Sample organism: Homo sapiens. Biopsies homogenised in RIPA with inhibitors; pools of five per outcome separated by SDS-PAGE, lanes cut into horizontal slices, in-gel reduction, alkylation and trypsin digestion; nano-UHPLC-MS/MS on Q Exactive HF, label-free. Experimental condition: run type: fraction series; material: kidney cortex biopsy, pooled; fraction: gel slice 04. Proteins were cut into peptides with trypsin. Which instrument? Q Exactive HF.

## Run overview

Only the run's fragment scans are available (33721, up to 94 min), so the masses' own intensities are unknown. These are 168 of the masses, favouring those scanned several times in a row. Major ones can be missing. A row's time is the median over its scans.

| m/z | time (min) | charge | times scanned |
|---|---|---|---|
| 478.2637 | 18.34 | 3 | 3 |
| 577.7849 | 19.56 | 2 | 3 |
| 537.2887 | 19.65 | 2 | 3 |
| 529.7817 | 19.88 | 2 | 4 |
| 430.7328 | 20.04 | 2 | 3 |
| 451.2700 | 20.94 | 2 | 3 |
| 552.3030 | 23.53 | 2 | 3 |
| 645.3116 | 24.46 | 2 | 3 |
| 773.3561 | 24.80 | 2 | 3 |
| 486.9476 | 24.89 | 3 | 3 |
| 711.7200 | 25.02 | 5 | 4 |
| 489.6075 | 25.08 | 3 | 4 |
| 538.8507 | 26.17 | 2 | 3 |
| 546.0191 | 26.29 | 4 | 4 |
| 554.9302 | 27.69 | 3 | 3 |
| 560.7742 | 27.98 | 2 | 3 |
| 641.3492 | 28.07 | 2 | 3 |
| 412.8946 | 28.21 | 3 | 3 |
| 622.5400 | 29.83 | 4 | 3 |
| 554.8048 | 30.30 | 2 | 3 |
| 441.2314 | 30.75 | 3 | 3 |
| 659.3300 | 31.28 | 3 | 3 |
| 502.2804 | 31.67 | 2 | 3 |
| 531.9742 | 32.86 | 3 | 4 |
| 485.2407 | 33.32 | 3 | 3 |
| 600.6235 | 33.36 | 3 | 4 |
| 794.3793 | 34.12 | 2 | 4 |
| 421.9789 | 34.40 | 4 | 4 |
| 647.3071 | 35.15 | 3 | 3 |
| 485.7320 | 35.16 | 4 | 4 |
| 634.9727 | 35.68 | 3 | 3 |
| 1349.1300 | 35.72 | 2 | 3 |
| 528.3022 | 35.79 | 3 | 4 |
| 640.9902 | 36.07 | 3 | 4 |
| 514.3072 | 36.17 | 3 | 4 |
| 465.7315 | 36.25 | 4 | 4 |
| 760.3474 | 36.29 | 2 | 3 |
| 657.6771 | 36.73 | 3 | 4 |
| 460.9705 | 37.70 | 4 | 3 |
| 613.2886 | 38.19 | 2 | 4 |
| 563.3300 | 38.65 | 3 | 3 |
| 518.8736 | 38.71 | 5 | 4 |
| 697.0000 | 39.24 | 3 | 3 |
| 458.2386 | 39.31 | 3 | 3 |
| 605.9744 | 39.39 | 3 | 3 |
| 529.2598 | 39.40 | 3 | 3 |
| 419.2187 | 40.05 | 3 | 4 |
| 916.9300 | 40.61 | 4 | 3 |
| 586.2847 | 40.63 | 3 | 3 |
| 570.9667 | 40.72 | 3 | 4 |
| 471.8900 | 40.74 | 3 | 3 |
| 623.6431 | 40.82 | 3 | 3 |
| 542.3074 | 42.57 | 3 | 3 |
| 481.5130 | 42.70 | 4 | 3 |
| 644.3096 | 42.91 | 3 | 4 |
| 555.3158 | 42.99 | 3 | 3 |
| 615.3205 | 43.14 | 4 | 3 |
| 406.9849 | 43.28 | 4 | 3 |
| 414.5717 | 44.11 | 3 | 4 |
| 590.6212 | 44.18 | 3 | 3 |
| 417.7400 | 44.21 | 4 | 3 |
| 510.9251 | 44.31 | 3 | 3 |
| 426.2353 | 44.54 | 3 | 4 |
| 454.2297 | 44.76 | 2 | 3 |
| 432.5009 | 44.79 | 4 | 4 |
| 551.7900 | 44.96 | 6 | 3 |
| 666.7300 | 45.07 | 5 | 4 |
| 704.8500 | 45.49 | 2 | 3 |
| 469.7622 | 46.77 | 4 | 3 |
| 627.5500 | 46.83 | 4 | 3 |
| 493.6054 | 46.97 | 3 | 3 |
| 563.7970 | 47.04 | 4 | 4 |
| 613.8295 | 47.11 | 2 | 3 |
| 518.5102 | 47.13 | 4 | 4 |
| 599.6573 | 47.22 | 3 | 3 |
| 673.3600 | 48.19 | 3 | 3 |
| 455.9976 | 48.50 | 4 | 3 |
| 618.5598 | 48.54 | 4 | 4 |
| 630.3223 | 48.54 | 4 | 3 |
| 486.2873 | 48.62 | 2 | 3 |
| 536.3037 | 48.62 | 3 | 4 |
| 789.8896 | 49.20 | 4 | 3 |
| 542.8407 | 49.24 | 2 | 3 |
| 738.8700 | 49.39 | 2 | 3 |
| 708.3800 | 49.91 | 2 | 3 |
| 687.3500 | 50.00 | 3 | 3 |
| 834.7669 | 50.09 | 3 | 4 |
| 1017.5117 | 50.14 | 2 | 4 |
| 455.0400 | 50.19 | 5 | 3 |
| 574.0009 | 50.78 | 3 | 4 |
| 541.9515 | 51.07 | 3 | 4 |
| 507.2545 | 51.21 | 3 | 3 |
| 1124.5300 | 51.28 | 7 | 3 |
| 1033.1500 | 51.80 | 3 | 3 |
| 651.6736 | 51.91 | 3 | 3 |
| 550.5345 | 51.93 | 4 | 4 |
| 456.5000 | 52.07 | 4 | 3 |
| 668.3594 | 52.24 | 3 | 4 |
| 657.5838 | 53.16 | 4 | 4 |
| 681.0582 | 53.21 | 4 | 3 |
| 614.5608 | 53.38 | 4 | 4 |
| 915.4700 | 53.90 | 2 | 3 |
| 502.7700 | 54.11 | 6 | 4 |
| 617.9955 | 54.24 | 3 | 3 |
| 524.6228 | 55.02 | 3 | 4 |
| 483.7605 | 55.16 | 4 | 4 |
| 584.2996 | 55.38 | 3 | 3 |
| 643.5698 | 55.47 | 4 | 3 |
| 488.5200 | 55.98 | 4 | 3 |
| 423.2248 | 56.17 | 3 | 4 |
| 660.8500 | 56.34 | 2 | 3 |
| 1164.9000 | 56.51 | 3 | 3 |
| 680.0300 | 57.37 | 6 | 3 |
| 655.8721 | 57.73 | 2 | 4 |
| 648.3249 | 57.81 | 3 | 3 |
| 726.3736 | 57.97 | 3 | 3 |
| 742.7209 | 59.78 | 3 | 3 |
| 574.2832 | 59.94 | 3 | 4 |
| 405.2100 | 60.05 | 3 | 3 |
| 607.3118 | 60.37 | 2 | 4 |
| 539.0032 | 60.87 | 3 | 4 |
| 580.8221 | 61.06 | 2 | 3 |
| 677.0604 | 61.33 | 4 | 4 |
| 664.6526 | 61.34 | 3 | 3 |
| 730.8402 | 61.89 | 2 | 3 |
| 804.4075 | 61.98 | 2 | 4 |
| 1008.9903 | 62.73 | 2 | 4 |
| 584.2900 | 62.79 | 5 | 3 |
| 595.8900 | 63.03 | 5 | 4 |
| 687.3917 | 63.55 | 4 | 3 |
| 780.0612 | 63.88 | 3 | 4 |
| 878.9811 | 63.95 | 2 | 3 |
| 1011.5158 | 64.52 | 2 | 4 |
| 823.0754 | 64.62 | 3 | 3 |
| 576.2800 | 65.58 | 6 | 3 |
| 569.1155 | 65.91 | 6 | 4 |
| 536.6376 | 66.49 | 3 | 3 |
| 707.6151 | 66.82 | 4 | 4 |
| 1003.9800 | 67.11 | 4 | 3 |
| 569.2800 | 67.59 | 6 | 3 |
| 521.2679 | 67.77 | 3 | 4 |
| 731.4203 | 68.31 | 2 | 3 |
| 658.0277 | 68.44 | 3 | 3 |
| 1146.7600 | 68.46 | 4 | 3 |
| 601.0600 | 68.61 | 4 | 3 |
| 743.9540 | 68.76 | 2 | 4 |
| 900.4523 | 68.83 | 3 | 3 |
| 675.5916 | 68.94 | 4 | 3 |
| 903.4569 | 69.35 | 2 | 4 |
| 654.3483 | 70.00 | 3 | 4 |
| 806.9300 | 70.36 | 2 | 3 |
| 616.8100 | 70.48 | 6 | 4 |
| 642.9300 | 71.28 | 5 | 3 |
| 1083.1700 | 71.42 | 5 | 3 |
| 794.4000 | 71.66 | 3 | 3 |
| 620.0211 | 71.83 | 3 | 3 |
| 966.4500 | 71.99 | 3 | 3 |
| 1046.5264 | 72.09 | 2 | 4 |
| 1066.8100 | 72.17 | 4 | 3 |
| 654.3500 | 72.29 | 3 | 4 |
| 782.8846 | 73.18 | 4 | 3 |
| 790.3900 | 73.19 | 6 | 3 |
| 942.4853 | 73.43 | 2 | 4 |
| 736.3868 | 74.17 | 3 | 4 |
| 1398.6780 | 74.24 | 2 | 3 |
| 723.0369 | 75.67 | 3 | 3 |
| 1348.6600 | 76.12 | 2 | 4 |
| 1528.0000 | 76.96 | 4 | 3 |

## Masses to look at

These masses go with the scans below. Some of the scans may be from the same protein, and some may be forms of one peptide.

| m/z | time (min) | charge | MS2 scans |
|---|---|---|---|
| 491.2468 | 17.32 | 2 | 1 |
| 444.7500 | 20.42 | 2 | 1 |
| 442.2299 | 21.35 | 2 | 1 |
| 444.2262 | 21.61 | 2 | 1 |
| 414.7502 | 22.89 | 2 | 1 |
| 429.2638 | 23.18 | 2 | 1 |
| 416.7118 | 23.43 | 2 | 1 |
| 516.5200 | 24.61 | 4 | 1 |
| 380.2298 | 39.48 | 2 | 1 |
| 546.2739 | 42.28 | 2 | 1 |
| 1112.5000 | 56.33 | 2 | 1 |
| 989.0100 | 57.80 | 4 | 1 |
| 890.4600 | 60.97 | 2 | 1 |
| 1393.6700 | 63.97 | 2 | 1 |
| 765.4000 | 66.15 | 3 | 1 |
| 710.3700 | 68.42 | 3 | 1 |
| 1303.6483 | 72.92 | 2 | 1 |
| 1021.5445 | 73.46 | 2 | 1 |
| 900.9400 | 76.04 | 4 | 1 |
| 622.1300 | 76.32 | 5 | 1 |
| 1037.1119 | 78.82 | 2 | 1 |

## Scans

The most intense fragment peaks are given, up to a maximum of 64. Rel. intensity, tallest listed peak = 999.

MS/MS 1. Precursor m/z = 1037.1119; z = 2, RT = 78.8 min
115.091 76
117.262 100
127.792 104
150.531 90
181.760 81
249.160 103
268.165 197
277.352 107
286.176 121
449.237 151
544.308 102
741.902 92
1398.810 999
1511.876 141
Candidate: IATLYLPLFGLLIENVQR [0.60]
Peaks accounted for: {"b3-18": 268.165, "b3": 286.176, "int ATLY": 449.237, "b5-18": 544.308, "y12": 1398.810, "y13": 1511.876}

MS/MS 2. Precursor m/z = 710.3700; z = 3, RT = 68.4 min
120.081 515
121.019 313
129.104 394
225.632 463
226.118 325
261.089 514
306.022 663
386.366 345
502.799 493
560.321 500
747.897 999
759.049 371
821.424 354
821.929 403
Candidate: EMLLFPYDDFQTAILRR at M+1 [0.90]
Peaks accounted for: {"imm(F)": 120.081, "b2": 261.089, "y8^2+": 502.799, "y9^2+": 560.321, "y12^2+": 747.897, "y13^2+": 821.424, "y13^2+ iso1": 821.929}

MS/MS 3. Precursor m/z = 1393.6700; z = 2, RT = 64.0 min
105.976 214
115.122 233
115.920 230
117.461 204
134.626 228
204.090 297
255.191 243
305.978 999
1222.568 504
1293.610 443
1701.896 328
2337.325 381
Candidate: YSFWDQQEPVIVAPEVDTSSSSVSK at M+1 [0.55]
Peaks accounted for: {"y12": 1222.568, "y13": 1293.610, "y17": 1701.896}

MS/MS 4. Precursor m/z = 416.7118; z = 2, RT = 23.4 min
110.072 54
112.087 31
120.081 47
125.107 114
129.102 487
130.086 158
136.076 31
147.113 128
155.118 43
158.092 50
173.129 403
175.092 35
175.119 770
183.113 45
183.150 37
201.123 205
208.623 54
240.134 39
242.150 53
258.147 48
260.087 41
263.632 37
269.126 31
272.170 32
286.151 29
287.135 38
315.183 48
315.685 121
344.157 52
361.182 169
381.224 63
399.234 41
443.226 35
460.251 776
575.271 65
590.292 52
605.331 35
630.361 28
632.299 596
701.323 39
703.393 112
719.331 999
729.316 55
Candidate: LSGDVGER [0.99]
Peaks accounted for: {"imm(R-17)": 112.087, "y1-17": 158.092, "a2": 173.129, "y1": 175.119, "b2-18": 183.113, "b2": 201.123, "b3-18": 240.134, "b3": 258.147, "int SGD": 260.087, "y2-18": 286.151, "y2-17": 287.135, "y3-17": 344.157, "y3": 361.182, "y4-17": 443.226, "y4": 460.251, "y5": 575.271, "y6": 632.299, "y7-18": 701.323, "y7": 719.331}

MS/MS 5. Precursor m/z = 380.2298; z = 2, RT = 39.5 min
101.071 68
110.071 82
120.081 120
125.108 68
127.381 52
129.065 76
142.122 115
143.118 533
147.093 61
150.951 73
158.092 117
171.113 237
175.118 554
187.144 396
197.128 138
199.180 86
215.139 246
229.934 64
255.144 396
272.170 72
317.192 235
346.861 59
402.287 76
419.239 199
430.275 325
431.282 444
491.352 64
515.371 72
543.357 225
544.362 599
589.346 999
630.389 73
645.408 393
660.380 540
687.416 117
Candidate: VAGIFPR [0.99]
Peaks accounted for: {"int AG-28": 101.071, "imm(F)": 120.081, "int AG": 129.065, "a2": 143.118, "y1-17": 158.092, "b2": 171.113, "y1": 175.118, "y2-17": 255.144, "y2": 272.170, "y3": 419.239, "y5": 589.346, "y6": 660.380}

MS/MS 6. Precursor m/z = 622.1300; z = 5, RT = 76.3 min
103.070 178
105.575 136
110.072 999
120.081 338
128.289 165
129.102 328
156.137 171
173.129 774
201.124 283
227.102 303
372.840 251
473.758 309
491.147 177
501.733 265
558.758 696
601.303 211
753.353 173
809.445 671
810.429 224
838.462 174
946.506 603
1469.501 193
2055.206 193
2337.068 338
Candidate: LSPETSLHEAHNLFELLNLHSLFVTSR at M+2 [0.50]; else LSPETSLHEAHN(+0.98)LFELLNLHSLFVTSR at M+1 [0.10]
A deamidated peptide is hard to tell from a heavier isotope of the unmodified one.
Peaks accounted for (first sequence): {"imm(H)": 110.072, "imm(F)": 120.081, "a2": 173.129, "b2": 201.124, "int PE": 227.102, "y8^2+": 473.758, "y7": 809.445, "y14^2+": 838.462, "y8": 946.506}

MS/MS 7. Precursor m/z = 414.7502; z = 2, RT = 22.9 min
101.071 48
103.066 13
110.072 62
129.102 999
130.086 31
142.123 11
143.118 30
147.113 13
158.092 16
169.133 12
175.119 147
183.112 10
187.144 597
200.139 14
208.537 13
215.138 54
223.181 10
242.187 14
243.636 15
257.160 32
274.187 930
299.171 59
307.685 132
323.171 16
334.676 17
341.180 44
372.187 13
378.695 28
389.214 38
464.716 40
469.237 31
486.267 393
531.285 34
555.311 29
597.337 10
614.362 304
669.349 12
Candidate: TIKPDVR [0.99]
Peaks accounted for: {"y1-17": 158.092, "y1": 175.119, "a2": 187.144, "b2": 215.138, "int IK": 242.187, "y4^2+": 243.636, "y2-17": 257.160, "y2": 274.187, "y5-17^2+": 299.171, "y5^2+": 307.685, "int KPD": 341.180, "y3-17": 372.187, "y3": 389.214, "y4-17": 469.237, "y4": 486.267, "b5": 555.311, "y5-17": 597.337, "y5": 614.362}

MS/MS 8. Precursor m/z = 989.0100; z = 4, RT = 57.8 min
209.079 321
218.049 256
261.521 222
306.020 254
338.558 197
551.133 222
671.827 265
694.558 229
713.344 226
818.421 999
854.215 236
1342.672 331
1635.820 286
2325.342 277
Candidate: SPQESALLFIPVHSPSTEGPQLPPVPAATQEKSPEER at M+2 [0.55]
Peaks accounted for: {"y12^2+": 671.827, "b7": 713.344, "y15^2+": 818.421, "y12": 1342.672, "y15": 1635.820}

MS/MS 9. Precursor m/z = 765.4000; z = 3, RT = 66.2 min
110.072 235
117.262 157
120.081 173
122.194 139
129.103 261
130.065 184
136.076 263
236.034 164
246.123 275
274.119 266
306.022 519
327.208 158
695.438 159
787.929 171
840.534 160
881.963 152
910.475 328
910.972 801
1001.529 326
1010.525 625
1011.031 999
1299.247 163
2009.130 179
Candidate: SWSLGTSPLEVLAERESIYR at M+1 [0.60]
Peaks accounted for: {"imm(Y)": 136.076, "a2": 246.123, "b2": 274.119, "y13^2+": 787.929, "y15^2+": 881.963, "y16^2+": 910.475, "y16^2+ iso1": 910.972, "y18-18^2+": 1001.529, "y18^2+": 1010.525, "y18^2+ iso1": 1011.031}

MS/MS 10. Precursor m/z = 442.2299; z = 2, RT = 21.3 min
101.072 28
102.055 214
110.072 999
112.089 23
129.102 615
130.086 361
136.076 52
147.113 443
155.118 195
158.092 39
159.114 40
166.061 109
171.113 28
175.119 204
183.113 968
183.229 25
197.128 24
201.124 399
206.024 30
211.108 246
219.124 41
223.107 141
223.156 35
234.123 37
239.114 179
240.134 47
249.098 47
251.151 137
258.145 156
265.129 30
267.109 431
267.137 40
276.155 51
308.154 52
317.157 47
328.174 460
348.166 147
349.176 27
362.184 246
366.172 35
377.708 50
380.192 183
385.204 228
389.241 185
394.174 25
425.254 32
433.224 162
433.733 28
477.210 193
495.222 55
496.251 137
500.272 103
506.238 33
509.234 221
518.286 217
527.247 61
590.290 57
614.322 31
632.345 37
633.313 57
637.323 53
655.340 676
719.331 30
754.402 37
Candidate: HLDEIEK [0.55]; else HLDEEIK [0.20]
The order of two neighbouring residues is in doubt.
Peaks accounted for (first sequence): {"imm(E)": 102.055, "imm(H)": 110.072, "y1-18": 129.102, "y1-17": 130.086, "y1": 147.113, "a2": 223.156, "b2": 251.151, "y2-18": 258.145, "y2": 276.155, "y5-18^2+": 308.154, "y5^2+": 317.157, "b3-18": 348.166, "b3": 366.172, "y3": 389.241, "parent-18^2+": 433.224, "b4-18": 477.210, "b4": 495.222, "y4-18": 500.272, "y4": 518.286, "b5-18": 590.290, "y5": 633.313, "b6-18": 719.331}

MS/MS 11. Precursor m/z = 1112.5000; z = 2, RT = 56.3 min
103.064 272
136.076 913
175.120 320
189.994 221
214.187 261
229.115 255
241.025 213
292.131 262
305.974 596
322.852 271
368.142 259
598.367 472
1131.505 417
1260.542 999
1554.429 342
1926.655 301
Candidate: DLYQEWKEC(+57.02)EEDNPVIR at M+1 [0.70]; else DLYQ(+0.98)EWKEC(+57.02)EEDNPVIR [0.20]
A deamidated peptide is hard to tell from a heavier isotope of the unmodified one.
Peaks accounted for (first sequence): {"imm(Y)": 136.076, "y1": 175.120, "b2": 229.115, "int YQ": 292.131, "y5": 598.367, "y9": 1131.505, "y10": 1260.542}

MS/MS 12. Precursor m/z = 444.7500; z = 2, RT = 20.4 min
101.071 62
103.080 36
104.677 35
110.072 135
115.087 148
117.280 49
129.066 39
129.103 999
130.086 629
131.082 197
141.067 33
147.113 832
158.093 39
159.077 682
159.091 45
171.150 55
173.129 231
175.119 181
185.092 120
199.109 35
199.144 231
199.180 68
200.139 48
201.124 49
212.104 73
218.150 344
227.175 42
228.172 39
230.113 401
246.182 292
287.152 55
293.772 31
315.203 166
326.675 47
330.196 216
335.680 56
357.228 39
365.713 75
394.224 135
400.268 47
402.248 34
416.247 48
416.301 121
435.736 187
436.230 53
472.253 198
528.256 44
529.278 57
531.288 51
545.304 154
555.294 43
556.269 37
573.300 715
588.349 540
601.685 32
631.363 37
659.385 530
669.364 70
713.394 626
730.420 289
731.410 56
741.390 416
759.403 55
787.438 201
Candidate: TGAAGDRLK [0.99]
Peaks accounted for: {"int GA-28": 101.071, "int GA": 129.066, "y1-18": 129.103, "y1-17": 130.086, "a2": 131.082, "b2-18": 141.067, "y1": 147.113, "b2": 159.077, "b3-18": 212.104, "b3": 230.113, "y6^2+": 330.196, "y7^2+": 365.713, "y8^2+": 394.224, "y3": 416.301, "parent-18^2+": 435.736, "parent-17^2+": 436.230, "y5": 588.349, "y6": 659.385, "y7-17": 713.394, "y7": 730.420, "y8": 787.438}

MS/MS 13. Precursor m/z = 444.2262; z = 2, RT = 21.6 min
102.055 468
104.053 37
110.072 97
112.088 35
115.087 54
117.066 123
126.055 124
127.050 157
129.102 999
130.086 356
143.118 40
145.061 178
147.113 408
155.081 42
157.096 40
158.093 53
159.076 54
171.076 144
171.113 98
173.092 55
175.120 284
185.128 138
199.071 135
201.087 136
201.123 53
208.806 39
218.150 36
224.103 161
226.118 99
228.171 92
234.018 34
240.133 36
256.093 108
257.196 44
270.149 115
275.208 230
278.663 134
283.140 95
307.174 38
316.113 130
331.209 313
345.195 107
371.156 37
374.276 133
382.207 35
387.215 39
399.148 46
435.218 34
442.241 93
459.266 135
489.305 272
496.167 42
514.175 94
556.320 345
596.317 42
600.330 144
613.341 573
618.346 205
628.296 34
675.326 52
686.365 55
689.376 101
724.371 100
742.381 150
Candidate: (-17.03)-QSAEDVKK [0.99]
Peaks accounted for: {"imm(E)": 102.055, "y1-18": 129.102, "y1-17": 130.086, "y1": 147.113, "a2": 171.076, "b2": 199.071, "y2-18": 257.196, "y2": 275.208, "int AED": 316.113, "y6^2+": 345.195, "a4": 371.156, "y3": 374.276, "b4": 399.148, "parent-18^2+": 435.218, "y4": 489.305, "b5-18": 496.167, "b5": 514.175, "y5-18": 600.330, "y5": 618.346, "y6": 689.376}

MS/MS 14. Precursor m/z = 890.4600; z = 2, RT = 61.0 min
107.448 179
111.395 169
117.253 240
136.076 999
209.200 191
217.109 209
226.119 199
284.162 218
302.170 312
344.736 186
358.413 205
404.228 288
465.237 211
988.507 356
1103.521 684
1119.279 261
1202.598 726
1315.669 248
Candidate: TTVYIVDIQDIDSAAR [0.90]
Peaks accounted for: {"imm(Y)": 136.076, "b3-18": 284.162, "b3": 302.170, "y4": 404.228, "b4": 465.237, "y9": 988.507, "y10": 1103.521, "y11": 1202.598, "y12": 1315.669}

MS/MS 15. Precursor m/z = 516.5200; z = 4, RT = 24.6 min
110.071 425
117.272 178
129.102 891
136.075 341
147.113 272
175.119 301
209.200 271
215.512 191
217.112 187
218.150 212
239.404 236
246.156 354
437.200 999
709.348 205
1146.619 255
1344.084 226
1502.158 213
Candidate: none found

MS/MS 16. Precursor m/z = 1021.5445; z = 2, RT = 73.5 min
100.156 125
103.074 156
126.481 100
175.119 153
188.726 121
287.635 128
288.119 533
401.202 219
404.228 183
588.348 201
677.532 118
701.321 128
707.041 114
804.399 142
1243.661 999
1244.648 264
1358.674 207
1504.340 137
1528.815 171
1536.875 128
Candidate: SAELLGLDPTQLTDALTQR [0.90]
Peaks accounted for: {"y1": 175.119, "b3": 288.119, "b4": 401.202, "y3": 404.228, "y5": 588.348, "y11": 1243.661, "y12": 1358.674, "y14": 1528.815}

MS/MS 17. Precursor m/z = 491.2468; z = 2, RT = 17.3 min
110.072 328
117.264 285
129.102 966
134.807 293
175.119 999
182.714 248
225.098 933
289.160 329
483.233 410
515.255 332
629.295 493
Candidate: SHKNPENR [0.99]
Peaks accounted for: {"imm(H)": 110.072, "y1": 175.119, "b2": 225.098, "y2": 289.160, "y4": 515.255, "y5": 629.295}

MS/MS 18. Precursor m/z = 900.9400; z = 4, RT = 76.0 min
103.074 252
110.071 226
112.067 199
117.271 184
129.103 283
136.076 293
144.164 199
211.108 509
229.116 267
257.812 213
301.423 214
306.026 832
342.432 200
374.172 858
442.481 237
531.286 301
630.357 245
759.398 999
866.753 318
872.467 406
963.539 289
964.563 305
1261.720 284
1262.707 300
Candidate: MAVEDHLKTEEELSEEKQILN(+0.98)EMLEVVEQR at M+1 [0.30]; else MAVEDHLKTEEELSEEKQILNEMLEVVEQR at M+2 [0.20]; else MAVEDHLKTEEELSEEKQ(+0.98)ILNEMLEVVEQR at M+1 [0.10]
A deamidated peptide is hard to tell from a heavier isotope of the unmodified one.
Peaks accounted for (first sequence): {"imm(H)": 110.071, "int EML": 374.172, "y4": 531.286, "y5": 630.357, "y6": 759.398, "y7": 872.467}

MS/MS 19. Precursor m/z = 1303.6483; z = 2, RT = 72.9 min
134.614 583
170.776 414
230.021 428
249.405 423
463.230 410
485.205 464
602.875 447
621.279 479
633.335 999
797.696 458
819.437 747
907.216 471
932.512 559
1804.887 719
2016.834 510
Candidate: SVQESGTLPLMEEC(+57.02)ILSVGIGC(+57.02)VK [0.60]
Peaks accounted for: {"y4": 463.230, "y6": 633.335, "y8": 819.437, "y9": 932.512, "y16": 1804.887}

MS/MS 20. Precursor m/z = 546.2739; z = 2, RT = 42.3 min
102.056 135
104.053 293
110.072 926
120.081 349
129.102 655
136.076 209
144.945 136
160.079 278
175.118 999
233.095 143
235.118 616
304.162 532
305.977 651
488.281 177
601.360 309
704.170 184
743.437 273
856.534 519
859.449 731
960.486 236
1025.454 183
Candidate: MTEELEALR [0.99]
Peaks accounted for: {"imm(E)": 102.056, "imm(M)": 104.053, "y1": 175.118, "b2": 233.095, "y4": 488.281, "y5": 601.360, "y7": 859.449, "y8": 960.486}

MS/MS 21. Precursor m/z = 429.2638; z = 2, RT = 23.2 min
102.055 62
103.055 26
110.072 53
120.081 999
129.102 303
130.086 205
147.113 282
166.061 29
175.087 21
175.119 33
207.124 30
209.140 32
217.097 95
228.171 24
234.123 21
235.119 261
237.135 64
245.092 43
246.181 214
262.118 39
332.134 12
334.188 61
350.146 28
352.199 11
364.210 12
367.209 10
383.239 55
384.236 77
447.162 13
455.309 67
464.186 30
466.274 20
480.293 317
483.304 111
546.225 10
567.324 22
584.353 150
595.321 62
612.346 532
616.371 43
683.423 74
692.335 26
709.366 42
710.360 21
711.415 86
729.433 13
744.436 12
Candidate: RVQVEVK [0.95]
Peaks accounted for: {"imm(E)": 102.055, "y1-18": 129.102, "y1-17": 130.086, "y1": 147.113, "y2-18": 228.171, "y2": 246.181, "b3-17": 367.209, "b3": 384.236, "a4": 455.309, "b4-17": 466.274, "b4": 483.304, "a5": 584.353, "b5-17": 595.321, "b5": 612.346, "a6": 683.423, "b6": 711.415}

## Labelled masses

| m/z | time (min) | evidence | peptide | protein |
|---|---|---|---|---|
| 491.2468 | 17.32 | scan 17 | SHKNPENR | KIF13B |
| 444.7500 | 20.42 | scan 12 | TGAAGDRLK | KIF13B |
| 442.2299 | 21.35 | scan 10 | HLDEIEK (uncertain) | - |
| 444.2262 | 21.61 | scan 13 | (-17.03)-QSAEDVKK | LAMB1 |
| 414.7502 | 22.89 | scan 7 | TIKPDVR | FN1 |
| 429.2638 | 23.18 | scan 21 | RVQVEVK | KIF13B |
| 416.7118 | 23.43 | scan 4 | LSGDVGER | KIF13B |
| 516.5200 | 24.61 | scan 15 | unknown | - |
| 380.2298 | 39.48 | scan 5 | VAGIFPR | CLPTM1 |
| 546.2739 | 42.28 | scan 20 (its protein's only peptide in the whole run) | MTEELEALR | CDC42BPA (or a close relative) (rests on one peptide) |
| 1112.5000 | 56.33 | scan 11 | DLYQEWKEC(+57.02)EEDNPVIR at M+1 (uncertain) | KIF13B |
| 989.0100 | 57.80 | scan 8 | SPQESALLFIPVHSPSTEGPQLPPVPAATQEKSPEER at M+2 (uncertain) | MICAL3, if the peptide is right |
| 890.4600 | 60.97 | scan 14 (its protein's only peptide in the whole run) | TTVYIVDIQDIDSAAR | CDHR2 (rests on one peptide) |
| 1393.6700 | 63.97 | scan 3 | YSFWDQQEPVIVAPEVDTSSSSVSK at M+1 (uncertain) | KIF13B, if the peptide is right |
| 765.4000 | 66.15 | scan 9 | SWSLGTSPLEVLAERESIYR at M+1 (uncertain) | MICAL3, if the peptide is right |
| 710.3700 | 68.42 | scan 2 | EMLLFPYDDFQTAILRR at M+1 | DOCK9 |
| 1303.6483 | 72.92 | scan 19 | SVQESGTLPLMEEC(+57.02)ILSVGIGC(+57.02)VK (uncertain) | KIF13B, if the peptide is right |
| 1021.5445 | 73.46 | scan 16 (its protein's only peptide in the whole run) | SAELLGLDPTQLTDALTQR | MYO10 (rests on one peptide) |
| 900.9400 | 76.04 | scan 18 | MAVEDHLKTEEELSEEKQILN(+0.98)EMLEVVEQR at M+1 (only a guess) | MICAL3, if the peptide is right |
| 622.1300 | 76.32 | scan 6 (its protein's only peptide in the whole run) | LSPETSLHEAHNLFELLNLHSLFVTSR at M+2 (only a guess) | CLCNKB, if the peptide is right (rests on one peptide) |
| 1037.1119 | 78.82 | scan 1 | IATLYLPLFGLLIENVQR (uncertain) | DOCK9, if the peptide is right |

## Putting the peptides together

- Scans 4, 11, 12, 17 and 21: 5 peptides of Kinesin-like protein KIF13B (KIF13B, Q9NQT8). These scans cover residues 263-271, 765-781, 840-847, 1030-1036 and 1814-1821 of its 1826 residues. Scans 3 and 19 may belong here too.